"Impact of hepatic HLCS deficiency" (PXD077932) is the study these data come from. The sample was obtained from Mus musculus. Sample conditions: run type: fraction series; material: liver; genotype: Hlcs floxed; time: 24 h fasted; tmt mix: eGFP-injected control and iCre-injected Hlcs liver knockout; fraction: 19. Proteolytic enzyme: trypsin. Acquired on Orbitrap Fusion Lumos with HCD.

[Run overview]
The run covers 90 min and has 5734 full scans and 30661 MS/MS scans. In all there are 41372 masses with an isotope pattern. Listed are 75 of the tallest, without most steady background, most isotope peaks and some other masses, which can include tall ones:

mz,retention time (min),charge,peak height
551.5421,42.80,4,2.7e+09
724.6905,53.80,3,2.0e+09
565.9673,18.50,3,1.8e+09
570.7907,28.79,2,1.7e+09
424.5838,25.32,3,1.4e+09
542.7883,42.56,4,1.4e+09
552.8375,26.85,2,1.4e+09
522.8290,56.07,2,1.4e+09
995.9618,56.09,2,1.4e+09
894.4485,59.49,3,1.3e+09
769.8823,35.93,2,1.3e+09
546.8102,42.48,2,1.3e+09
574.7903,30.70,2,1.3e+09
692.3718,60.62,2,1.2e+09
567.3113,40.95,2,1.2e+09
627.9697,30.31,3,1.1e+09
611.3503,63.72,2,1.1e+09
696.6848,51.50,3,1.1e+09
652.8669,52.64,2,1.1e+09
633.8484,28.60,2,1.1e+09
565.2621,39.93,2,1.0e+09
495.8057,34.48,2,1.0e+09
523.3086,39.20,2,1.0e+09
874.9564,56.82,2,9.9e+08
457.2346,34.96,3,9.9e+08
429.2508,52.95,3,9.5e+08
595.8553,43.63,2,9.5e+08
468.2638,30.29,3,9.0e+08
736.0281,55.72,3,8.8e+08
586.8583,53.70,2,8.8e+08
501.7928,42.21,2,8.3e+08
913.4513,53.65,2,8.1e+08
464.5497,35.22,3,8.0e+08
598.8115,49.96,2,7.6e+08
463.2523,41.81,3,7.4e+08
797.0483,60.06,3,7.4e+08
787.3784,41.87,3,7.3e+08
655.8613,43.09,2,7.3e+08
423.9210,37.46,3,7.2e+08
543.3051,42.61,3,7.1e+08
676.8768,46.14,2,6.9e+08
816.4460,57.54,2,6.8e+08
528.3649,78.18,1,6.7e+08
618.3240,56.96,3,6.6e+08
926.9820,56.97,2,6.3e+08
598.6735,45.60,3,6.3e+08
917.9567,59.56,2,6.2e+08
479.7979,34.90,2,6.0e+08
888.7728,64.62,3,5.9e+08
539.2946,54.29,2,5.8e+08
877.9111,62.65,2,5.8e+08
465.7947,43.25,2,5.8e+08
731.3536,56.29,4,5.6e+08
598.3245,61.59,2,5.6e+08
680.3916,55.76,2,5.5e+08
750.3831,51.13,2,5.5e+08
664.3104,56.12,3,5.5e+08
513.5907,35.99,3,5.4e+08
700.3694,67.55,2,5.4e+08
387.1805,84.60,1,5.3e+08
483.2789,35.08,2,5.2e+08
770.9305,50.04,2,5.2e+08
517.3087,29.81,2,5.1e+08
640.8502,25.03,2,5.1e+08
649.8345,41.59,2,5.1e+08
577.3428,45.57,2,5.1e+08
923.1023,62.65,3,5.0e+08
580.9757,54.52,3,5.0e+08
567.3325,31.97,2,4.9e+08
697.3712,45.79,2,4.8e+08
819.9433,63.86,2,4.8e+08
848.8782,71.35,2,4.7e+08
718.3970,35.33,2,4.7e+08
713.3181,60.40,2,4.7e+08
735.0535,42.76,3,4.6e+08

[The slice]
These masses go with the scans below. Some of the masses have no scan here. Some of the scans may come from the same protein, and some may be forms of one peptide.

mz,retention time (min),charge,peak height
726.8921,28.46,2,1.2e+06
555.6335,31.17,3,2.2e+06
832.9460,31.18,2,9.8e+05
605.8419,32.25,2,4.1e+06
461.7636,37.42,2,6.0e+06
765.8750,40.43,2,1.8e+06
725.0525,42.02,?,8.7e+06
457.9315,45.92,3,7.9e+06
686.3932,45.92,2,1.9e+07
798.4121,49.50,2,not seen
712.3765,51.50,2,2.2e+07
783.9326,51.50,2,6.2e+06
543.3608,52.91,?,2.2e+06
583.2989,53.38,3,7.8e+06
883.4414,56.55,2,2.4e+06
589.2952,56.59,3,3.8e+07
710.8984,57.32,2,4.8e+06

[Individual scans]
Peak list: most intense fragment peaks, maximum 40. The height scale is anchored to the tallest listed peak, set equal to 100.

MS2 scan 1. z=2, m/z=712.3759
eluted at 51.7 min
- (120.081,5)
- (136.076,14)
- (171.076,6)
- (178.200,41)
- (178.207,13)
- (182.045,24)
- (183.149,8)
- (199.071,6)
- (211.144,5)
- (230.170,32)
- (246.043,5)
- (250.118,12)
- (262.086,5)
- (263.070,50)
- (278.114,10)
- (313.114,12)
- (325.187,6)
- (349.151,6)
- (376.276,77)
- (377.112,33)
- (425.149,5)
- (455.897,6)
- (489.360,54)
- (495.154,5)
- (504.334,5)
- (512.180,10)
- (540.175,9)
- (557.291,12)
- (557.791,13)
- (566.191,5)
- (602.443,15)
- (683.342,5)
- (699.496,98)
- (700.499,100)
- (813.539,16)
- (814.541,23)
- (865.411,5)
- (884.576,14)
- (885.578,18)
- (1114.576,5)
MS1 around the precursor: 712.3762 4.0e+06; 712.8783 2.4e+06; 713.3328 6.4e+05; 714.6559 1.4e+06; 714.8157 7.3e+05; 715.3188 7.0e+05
Peak labels: y1 = 376.28 | y2 = 489.36 | y3 = 602.44 | y4 = 699.50 | y5 = 813.54 | y6 = 884.58 | b2 = 263.07 | b3 = 377.11 | b4 = 540.18 | b2-CH4SO = 199.07 | b3-CH4SO = 313.11 | a4 = 512.18 | int. PI-CO = 183.15 | int. PI = 211.14 | int. NY-CO = 250.12 | int. M(+15.99)N = 262.09 | int. NY = 278.11 | int. NPI = 325.19 | int. NYA = 349.15 | int. M(+15.99)NY = 425.15 | Imm-Y = 136.08 | tag ion = 230.17
Top candidate: DM(+15.99)NYANPIIK(+229.16)
Match probability: 99%
Source protein: Complement C5 (C5, P06684)

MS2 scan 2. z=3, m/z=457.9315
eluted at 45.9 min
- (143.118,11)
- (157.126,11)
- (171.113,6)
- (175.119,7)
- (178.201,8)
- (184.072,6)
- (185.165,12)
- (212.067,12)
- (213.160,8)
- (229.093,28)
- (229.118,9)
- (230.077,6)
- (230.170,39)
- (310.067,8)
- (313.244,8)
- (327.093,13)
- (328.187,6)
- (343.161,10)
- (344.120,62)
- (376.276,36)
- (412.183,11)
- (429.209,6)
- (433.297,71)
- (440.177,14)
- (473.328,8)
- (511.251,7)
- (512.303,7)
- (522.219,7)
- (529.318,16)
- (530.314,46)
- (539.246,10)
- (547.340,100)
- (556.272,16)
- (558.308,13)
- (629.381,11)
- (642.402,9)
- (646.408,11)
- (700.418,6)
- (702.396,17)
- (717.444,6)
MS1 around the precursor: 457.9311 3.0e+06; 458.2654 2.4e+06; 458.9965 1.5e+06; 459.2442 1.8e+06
Peak labels: y1 = 376.28 | y2 = 433.30 | y3 = 547.34 | y4 = 646.41 | y5 = 717.44 | b2 = 229.09 | b3 = 344.12 | b5 = 556.27 | y3-NH3 = 530.31 | y5-NH3 = 700.42 | b2-NH3 = 212.07 | b3-NH3 = 327.09 | b4-NH3 = 440.18 | b5-NH3 = 539.25 | int. VA-CO = 143.12 | int. VA = 171.11 | int. LV-CO = 185.17 | int. LV = 213.16 | int. DL = 229.12 | int. ND = 230.08 | int. DLV = 328.19 | int. NDL = 343.16 | tag ion = 230.17
Top candidate: NNDLVVAVNGK(+229.16)
Match probability: 99%
Source protein: Na(+)/H(+) exchange regulatory cofactor NHE-RF3 (Pdzk1, Q9JIL4)

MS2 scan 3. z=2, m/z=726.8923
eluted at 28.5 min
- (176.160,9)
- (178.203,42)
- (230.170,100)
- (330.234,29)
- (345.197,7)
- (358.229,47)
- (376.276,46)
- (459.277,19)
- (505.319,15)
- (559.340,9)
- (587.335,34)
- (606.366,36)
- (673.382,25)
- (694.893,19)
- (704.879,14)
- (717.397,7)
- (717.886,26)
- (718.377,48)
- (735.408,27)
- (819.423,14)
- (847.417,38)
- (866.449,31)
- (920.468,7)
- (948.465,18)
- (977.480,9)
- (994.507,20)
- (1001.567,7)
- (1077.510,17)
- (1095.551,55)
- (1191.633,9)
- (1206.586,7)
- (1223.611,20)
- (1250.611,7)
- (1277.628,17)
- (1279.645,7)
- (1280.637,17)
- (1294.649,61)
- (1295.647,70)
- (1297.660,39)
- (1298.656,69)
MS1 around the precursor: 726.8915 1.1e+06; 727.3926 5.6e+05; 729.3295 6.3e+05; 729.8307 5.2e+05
Peak labels: y1 = 376.28 | y2 = 505.32 | y3 = 606.37 | y4 = 735.41 | y5 = 866.45 | y6 = 994.51 | y7 = 1095.55 | b1 = 358.23 | b2 = 459.28 | b3 = 587.34 | b4 = 718.38 | b5 = 847.42 | b6 = 948.47 | b7 = 1077.51 | y4-H2O = 717.40 | y6-NH3 = 977.48 | a1 = 330.23 | a3 = 559.34 | a5 = 819.42 | a6 = 920.47 | precursor-H2O++ = 717.89 | tag ion = 230.17
Top candidate: (+229.16)-QTQMETEK(+229.16)
Match probability: 99%
Source protein: Presequence protease, mitochondrial (Pitrm1, Q8K411)

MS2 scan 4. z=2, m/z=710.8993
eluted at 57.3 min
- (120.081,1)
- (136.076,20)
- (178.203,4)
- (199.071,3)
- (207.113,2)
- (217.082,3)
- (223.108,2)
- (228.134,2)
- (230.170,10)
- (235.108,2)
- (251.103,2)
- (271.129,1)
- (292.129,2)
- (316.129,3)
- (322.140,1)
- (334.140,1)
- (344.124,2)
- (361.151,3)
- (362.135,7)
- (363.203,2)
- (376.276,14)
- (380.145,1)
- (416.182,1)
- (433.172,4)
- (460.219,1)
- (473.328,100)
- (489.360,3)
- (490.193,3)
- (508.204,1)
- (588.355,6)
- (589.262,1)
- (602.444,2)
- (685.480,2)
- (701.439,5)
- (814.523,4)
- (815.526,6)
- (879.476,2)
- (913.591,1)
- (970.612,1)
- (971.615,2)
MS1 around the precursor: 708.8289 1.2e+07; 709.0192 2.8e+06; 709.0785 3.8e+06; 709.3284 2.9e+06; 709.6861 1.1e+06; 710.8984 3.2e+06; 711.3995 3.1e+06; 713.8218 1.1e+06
Peak labels: y1 = 376.28 | y2 = 473.33 | y3 = 588.36 | y4 = 701.44 | y5 = 814.52 | y6 = 913.59 | y7 = 970.61 | b2 = 217.08 | b3 = 380.15 | b5 = 508.20 | b2-H2O = 199.07 | b3-H2O = 362.14 | b4-H2O = 433.17 | b5-H2O = 490.19 | b6-H2O = 589.26 | int. YA-CO = 207.11 | int. SY-CO = 223.11 | int. AGV = 228.13 | int. YA = 235.11 | int. SY = 251.10 | int. YAG = 292.13 | int. SYA = 322.14 | Imm-Y = 136.08 | tag ion = 230.17
Top candidate: ESYAGVILDPK(+229.16)
Match probability: 99%
Source protein: Complement C5 (C5, P06684)

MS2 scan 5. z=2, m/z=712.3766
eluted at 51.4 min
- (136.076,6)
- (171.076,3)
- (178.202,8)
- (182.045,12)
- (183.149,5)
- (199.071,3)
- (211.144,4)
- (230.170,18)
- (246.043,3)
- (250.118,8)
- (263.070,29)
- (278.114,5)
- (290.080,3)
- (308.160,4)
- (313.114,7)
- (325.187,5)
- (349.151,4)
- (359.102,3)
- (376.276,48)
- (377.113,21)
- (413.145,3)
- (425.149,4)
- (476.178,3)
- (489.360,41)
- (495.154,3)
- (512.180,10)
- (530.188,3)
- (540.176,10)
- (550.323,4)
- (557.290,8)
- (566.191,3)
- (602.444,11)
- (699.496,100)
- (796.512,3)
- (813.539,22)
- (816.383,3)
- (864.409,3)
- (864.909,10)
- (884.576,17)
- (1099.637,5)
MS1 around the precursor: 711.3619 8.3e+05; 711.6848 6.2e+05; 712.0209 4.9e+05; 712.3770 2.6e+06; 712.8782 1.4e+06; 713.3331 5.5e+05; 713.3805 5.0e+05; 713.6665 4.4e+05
The same precursor as scan 1 and at about the same time. Shared peaks include that scan's b3, b4, y1, y2, y3, y4, y5 and y6.
Peak labels: y1 = 376.28 | y2 = 489.36 | y3 = 602.44 | y4 = 699.50 | y5 = 813.54 | y6 = 884.58 | b2 = 263.07 | b3 = 377.11 | b4 = 540.18 | y5-NH3 = 796.51 | b2-CH4SO = 199.07 | b3-CH4SO = 313.11 | b3-H2O = 359.10 | b4-CH4SO = 476.18 | a4 = 512.18 | int. PI-CO = 183.15 | int. PI = 211.14 | int. NY-CO = 250.12 | int. NY = 278.11 | int. NPI = 325.19 | int. NYA = 349.15 | int. M(+15.99)NY = 425.15 | Imm-Y = 136.08 | tag ion = 230.17
Top candidate: DM(+15.99)NYANPIIK(+229.16)
Match probability: 99%
Source protein: Complement C5 (C5, P06684)

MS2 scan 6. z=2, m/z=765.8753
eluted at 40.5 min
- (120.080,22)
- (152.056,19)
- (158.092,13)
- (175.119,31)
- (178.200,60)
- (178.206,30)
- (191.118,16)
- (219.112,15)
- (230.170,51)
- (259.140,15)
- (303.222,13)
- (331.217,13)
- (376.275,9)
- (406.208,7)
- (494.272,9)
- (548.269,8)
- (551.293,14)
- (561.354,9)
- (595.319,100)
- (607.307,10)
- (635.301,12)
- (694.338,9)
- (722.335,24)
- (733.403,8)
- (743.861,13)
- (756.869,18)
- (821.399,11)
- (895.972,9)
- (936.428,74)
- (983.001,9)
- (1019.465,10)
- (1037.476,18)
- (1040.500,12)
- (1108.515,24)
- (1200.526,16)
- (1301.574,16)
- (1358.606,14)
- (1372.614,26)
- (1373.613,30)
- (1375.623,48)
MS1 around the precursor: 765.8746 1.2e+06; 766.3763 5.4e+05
Peak labels: y1 = 175.12 | y4 = 494.27 | y5 = 595.32 | y10 = 1040.50 | y11 = 1200.53 | b1 = 331.22 | b3 = 548.27 | b4 = 635.30 | b5 = 722.34 | b6 = 821.40 | b7 = 936.43 | b8 = 1037.48 | b9 = 1108.52 | y1-NH3 = 158.09 | y2-NH3 = 259.14 | y3-NH3 = 406.21 | b8-H2O = 1019.47 | a1 = 303.22 | a4 = 607.31 | a5 = 694.34 | precursor-H2O++ = 756.87 | int. AF-CO = 191.12 | int. AF = 219.11 | Imm-F = 120.08 | tag ion = 230.17
Top candidate: (+229.16)-TC(+57.02)GSSVDTAFTR
Match probability: 99%
Source protein: Pantetheinase (Vnn1, Q9Z0K8)

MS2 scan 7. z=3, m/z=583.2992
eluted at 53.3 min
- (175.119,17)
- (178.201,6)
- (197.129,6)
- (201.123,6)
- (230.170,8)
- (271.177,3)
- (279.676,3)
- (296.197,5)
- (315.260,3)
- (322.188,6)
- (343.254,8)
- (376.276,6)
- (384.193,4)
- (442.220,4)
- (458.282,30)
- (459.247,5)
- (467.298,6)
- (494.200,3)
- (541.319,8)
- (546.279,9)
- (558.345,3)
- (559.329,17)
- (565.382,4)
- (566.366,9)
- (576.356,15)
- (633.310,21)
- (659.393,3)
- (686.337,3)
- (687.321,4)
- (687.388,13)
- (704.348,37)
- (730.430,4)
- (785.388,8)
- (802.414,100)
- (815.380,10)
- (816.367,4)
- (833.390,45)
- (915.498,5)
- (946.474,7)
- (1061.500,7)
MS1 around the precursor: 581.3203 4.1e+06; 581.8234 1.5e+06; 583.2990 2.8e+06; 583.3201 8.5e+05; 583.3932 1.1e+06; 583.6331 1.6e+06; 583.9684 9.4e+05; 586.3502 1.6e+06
Peak labels: y1 = 175.12 | y2 = 322.19 | y3 = 459.25 | y4 = 546.28 | y5 = 633.31 | y6 = 704.35 | y7 = 833.39 | y8 = 946.47 | y9 = 1061.50 | b1 = 343.25 | b2 = 458.28 | b3 = 559.33 | b4 = 687.39 | b5 = 802.41 | b6 = 915.50 | y3-NH3 = 442.22 | y6-H2O = 686.34 | y6-NH3 = 687.32 | y7-H2O = 815.38 | y7-NH3 = 816.37 | b3-H2O = 541.32 | b5-NH3 = 785.39 | a1 = 315.26 | a4 = 659.39 | tag ion = 230.17
Top candidate: (+229.16)-IDTQDIEASSHFR
Match probability: 99%
Source protein: Complement C5 (C5, P06684)

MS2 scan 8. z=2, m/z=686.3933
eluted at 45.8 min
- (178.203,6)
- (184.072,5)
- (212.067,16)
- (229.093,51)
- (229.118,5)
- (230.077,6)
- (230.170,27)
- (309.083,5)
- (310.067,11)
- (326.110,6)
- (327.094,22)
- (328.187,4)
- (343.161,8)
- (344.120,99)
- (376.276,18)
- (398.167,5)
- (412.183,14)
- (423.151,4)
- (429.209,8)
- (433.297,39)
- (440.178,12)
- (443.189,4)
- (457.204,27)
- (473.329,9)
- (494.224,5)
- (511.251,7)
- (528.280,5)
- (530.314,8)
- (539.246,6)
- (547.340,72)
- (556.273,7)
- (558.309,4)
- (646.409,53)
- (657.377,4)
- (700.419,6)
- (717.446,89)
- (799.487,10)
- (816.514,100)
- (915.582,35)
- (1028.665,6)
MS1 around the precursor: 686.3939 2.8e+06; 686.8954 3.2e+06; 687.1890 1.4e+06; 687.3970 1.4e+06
The same neutral mass as scan 2, in a different charge state and at about the same time. Recurring here: that scan's b2, b3, b5, y1, y2, y3, y4 and y5.
Peak labels: y1 = 376.28 | y2 = 433.30 | y3 = 547.34 | y4 = 646.41 | y5 = 717.45 | y6 = 816.51 | y7 = 915.58 | y8 = 1028.67 | b2 = 229.09 | b3 = 344.12 | b4 = 457.20 | b5 = 556.27 | y3-NH3 = 530.31 | y5-NH3 = 700.42 | y6-NH3 = 799.49 | b2-NH3 = 212.07 | b3-H2O = 326.11 | b3-NH3 = 327.09 | b4-NH3 = 440.18 | b5-NH3 = 539.25 | a4 = 429.21 | a5 = 528.28 | int. DL = 229.12 | int. ND = 230.08 | int. DLV = 328.19 | int. NDL = 343.16 | tag ion = 230.17
Top candidate: NNDLVVAVNGK(+229.16)
Match probability: 99%
Source protein: Na(+)/H(+) exchange regulatory cofactor NHE-RF3 (Pdzk1, Q9JIL4)

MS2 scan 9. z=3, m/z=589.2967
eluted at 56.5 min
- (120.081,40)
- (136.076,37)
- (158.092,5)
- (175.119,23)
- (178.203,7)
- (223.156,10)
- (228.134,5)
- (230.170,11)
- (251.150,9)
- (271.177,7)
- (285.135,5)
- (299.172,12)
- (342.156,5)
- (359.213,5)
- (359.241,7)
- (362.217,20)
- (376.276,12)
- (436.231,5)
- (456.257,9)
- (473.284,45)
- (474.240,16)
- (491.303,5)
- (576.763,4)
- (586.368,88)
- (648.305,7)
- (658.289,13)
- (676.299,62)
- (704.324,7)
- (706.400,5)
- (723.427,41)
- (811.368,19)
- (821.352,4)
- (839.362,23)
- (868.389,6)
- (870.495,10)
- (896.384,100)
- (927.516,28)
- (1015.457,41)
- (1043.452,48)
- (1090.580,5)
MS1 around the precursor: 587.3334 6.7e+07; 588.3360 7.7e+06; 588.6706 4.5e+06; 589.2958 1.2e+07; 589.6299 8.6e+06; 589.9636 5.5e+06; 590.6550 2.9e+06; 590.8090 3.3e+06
Peak labels: y1 = 175.12 | y3 = 359.24 | y4 = 473.28 | y5 = 586.37 | y6 = 723.43 | y6++ = 362.22 | y7 = 870.50 | y8 = 927.52 | y9 = 1090.58 | b1 = 359.21 | b2 = 474.24 | b4 = 676.30 | b5 = 839.36 | b6 = 896.38 | b7 = 1043.45 | b10++ = 704.32 | y1-NH3 = 158.09 | y2-NH3 = 271.18 | y4-NH3 = 456.26 | y6-NH3 = 706.40 | b4-H2O = 658.29 | b5-H2O = 821.35 | a4 = 648.31 | a5 = 811.37 | a6 = 868.39 | a7 = 1015.46 | int. HL-CO = 223.16 | int. LN = 228.13 | int. HL = 251.15 | int. FH = 285.14 | int. LNA = 299.17 | int. GFH = 342.16 | int. HLNA = 436.23 | Imm-F = 120.08 | Imm-Y = 136.08 | tag ion = 230.17
Top candidate: (+229.16)-EDDSYGFHLNAIR
Match probability: 99%
Source protein: Na(+)/H(+) exchange regulatory cofactor NHE-RF3 (Pdzk1, Q9JIL4)

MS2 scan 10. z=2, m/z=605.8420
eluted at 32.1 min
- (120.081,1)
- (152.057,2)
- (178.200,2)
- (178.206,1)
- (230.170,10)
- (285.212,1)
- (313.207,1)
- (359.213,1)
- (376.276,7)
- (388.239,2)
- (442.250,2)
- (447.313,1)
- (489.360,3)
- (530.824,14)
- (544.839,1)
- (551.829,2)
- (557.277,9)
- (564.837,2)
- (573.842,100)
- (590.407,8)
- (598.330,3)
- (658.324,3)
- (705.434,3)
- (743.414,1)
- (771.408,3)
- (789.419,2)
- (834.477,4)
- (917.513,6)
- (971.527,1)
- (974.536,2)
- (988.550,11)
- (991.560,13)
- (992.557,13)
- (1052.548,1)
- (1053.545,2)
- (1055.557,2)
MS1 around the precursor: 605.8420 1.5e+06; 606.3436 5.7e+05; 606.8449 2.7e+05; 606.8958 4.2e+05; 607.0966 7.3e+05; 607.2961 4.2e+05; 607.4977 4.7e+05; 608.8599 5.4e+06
Peak labels: y1 = 376.28 | y2 = 489.36 | y3 = 590.41 | y4 = 705.43 | tag ion = 230.17
Top candidate: YWRDTLK(+229.16)
Match probability: 85%
Source protein: Complement C5 (C5, P06684)

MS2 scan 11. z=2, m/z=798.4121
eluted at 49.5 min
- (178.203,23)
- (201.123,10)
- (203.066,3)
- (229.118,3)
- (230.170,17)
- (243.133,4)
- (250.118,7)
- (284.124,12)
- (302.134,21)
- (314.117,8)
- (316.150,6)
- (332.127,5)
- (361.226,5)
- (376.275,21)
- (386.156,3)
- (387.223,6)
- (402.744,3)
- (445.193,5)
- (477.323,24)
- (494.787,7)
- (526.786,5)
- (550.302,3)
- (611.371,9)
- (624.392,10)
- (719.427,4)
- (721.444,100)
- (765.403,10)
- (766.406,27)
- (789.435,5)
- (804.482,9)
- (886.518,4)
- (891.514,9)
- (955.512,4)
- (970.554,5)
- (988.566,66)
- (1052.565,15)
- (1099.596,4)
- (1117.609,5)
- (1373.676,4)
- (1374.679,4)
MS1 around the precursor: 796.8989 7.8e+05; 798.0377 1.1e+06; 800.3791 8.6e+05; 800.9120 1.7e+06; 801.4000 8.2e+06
Peak labels: y1 = 376.28 | y2 = 477.32 | y3 = 624.39 | y4 = 721.44 | y6 = 955.51 | y7 = 1052.57 | y7++ = 526.79 | b3 = 302.13 | y5-CH4SO = 804.48 | y6-CH4SO = 891.51 | y7-CH4SO = 988.57 | y7-CH4SO++ = 494.79 | y8-CH4SO = 1117.61 | b3-H2O = 284.12 | int. DI-CO = 201.12 | int. SD = 203.07 | int. DI = 229.12 | int. IE = 243.13 | int. PSM(+15.99)-H2O = 314.12 | int. SDI = 316.15 | int. PSM(+15.99) = 332.13 | int. SDIE = 445.19 | tag ion = 230.17
Top candidate: VSDIEPSM(+15.99)PFTK(+229.16)
Match probability: 99%
Source protein: Presequence protease, mitochondrial (Pitrm1, Q8K411)

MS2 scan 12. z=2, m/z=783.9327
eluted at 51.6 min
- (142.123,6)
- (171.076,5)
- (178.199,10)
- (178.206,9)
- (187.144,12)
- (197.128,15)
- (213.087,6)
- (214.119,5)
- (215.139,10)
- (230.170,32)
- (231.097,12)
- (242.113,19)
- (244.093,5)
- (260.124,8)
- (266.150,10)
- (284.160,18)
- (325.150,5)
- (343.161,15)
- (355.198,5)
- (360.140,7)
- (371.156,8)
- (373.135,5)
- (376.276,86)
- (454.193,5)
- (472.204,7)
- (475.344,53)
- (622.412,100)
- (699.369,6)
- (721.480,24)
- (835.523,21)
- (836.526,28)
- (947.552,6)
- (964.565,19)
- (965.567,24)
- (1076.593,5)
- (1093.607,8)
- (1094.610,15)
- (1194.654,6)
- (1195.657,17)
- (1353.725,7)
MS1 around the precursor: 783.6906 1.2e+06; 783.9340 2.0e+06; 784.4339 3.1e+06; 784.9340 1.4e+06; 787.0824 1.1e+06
Peak labels: y1 = 376.28 | y2 = 475.34 | y3 = 622.41 | y4 = 721.48 | y5 = 835.52 | y6 = 964.57 | y7 = 1093.61 | y8 = 1194.65 | b2 = 215.14 | b2-H2O = 197.13 | b3-H2O = 284.16 | b4-H2O = 355.20 | a2 = 187.14 | int. TE-H2O = 213.09 | int. NV = 214.12 | int. TE = 231.10 | int. TSA-H2O = 242.11 | int. EN = 244.09 | int. TSA = 260.12 | int. ENV-H2O = 325.15 | int. ENV = 343.16 | int. TEE = 360.14 | int. EEN = 373.14 | int. EENV = 472.20 | tag ion = 230.17
Top candidate: ITSATEENVFVK(+229.16)
Match probability: 99%
Source protein: Complement C5 (C5, P06684)

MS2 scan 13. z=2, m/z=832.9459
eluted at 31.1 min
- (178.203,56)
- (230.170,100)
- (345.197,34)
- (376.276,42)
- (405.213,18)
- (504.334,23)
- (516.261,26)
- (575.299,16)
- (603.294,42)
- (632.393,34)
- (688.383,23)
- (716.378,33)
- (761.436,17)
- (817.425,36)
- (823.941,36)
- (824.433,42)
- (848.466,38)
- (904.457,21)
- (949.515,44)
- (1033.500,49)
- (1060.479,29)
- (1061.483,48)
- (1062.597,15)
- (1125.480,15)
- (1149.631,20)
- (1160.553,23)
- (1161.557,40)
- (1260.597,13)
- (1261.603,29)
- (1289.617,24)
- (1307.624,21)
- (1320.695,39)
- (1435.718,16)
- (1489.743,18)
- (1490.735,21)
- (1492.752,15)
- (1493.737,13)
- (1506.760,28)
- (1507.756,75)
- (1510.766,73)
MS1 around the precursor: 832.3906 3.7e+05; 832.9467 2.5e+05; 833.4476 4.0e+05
Peak labels: y1 = 376.28 | y2 = 504.33 | y3 = 632.39 | y4 = 761.44 | y5 = 848.47 | y6 = 949.52 | y7 = 1062.60 | y8 = 1149.63 | y10 = 1320.70 | b1 = 345.20 | b3 = 516.26 | b4 = 603.29 | b5 = 716.38 | b6 = 817.43 | b7 = 904.46 | b8 = 1033.50 | b9 = 1161.56 | b10 = 1289.62 | a4 = 575.30 | a5 = 688.38 | precursor-H2O++ = 823.94 | precursor-NH3++ = 824.43 | tag ion = 230.17
Top candidate: (+229.16)-DGNSLTSEQQK(+229.16)
Match probability: 99%
Source protein: Lysophospholipid acyltransferase 5 (Lpcat3, Q91V01)

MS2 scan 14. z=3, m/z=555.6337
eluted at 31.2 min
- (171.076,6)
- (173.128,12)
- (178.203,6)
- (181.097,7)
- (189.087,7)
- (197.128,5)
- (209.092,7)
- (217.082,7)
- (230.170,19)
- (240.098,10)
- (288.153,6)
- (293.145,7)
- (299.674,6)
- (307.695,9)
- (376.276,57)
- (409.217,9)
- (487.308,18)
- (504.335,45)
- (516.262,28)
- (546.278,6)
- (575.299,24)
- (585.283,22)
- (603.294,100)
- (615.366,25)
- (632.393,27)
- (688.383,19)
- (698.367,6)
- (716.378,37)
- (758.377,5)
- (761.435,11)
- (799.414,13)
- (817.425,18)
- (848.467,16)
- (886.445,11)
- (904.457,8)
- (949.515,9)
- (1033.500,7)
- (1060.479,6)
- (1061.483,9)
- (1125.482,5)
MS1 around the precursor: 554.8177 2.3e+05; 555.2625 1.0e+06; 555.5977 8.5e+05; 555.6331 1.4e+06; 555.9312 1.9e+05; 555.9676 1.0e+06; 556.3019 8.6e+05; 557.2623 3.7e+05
The same neutral mass as scan 13, at another charge and at about the same time. Recurring here: scan 13's b7, b8, y1, y2, y3, y4, y5 and y6.
Peak labels: y1 = 376.28 | y2 = 504.34 | y3 = 632.39 | y4 = 761.44 | y5 = 848.47 | y6 = 949.52 | b3 = 516.26 | b4 = 603.29 | b5 = 716.38 | b6 = 817.43 | b7 = 904.46 | b8 = 1033.50 | y2-NH3 = 487.31 | y3-NH3 = 615.37 | b4-H2O = 585.28 | b5-H2O = 698.37 | b6-H2O = 799.41 | b7-H2O = 886.45 | a4 = 575.30 | a5 = 688.38 | int. TS-H2O = 171.08 | int. TS = 189.09 | int. SE = 217.08 | tag ion = 230.17
Top candidate: (+229.16)-DGNSLTSEQQK(+229.16)
Match probability: 99%
Source protein: Lysophospholipid acyltransferase 5 (Lpcat3, Q91V01)

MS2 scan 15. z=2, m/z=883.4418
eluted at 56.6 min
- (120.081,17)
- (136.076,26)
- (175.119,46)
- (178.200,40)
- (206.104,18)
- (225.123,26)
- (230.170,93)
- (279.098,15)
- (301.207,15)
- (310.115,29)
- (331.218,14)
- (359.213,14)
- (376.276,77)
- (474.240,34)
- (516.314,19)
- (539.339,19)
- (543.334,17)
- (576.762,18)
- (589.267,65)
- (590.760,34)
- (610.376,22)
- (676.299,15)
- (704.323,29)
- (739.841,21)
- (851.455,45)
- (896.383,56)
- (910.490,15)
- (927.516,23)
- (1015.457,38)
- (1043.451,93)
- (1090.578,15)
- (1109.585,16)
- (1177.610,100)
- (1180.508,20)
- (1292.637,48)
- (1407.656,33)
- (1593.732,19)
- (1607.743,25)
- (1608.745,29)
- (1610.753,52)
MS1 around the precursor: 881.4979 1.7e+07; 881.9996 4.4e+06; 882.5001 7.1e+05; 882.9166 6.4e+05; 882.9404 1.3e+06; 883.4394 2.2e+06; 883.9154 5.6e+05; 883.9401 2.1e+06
The same neutral mass as scan 9, at another charge and at about the same time. Shared peaks include scan 9's b2, b4, b6, b7, b10++, y1, y8 and y9.
Peak labels: y1 = 175.12 | y8 = 927.52 | y9 = 1090.58 | y10 = 1177.61 | y11 = 1292.64 | b1 = 359.21 | b2 = 474.24 | b3 = 589.27 | b4 = 676.30 | b6 = 896.38 | b7 = 1043.45 | b8 = 1180.51 | b8++ = 590.76 | b10++ = 704.32 | b11++ = 739.84 | y8-NH3 = 910.49 | a1 = 331.22 | a7 = 1015.46 | Imm-F = 120.08 | Imm-Y = 136.08 | tag ion = 230.17
Top candidate: (+229.16)-EDDSYGFHLNAIR
Match probability: 99%
Source protein: Na(+)/H(+) exchange regulatory cofactor NHE-RF3 (Pdzk1, Q9JIL4)

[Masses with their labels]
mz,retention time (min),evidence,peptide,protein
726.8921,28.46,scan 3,(+229.16)-QTQMETEK(+229.16),Pitrm1
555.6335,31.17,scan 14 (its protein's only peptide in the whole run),(+229.16)-DGNSLTSEQQK(+229.16),Lpcat3 (rests on one peptide)
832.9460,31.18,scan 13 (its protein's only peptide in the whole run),(+229.16)-DGNSLTSEQQK(+229.16),Lpcat3 (rests on one peptide)
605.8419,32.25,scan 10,YWRDTLK(+229.16),C5
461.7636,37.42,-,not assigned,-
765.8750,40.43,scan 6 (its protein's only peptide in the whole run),(+229.16)-TC(+57.02)GSSVDTAFTR,Vnn1 (rests on one peptide)
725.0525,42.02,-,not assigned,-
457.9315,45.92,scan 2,NNDLVVAVNGK(+229.16),Pdzk1
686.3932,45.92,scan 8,NNDLVVAVNGK(+229.16),Pdzk1
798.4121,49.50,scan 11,VSDIEPSM(+15.99)PFTK(+229.16),Pitrm1
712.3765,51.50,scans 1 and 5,DM(+15.99)NYANPIIK(+229.16),C5
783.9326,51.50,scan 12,ITSATEENVFVK(+229.16),C5
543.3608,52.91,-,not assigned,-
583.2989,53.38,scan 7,(+229.16)-IDTQDIEASSHFR,C5
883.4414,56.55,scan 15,(+229.16)-EDDSYGFHLNAIR,Pdzk1
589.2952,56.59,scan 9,(+229.16)-EDDSYGFHLNAIR,Pdzk1
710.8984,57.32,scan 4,ESYAGVILDPK(+229.16),C5

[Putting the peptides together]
- Scans 1, 4, 5, 7, 10 and 12: 5 peptides of Complement C5 (C5, P06684). These scans cover residues 941-951, 1231-1237, 1267-1276, 1385-1397 and 1569-1580 of its 1680 residues.
- Scans 2, 8, 9 and 15: 2 peptides of Na(+)/H(+) exchange regulatory cofactor NHE-RF3 (Pdzk1, Q9JIL4). These scans cover residues 284-294 and 384-396 of its 519 residues.
- Scans 3 and 11: 2 peptides of Presequence protease, mitochondrial (Pitrm1, Q8K411). These scans cover residues 514-521 and 562-573 of its 1036 residues.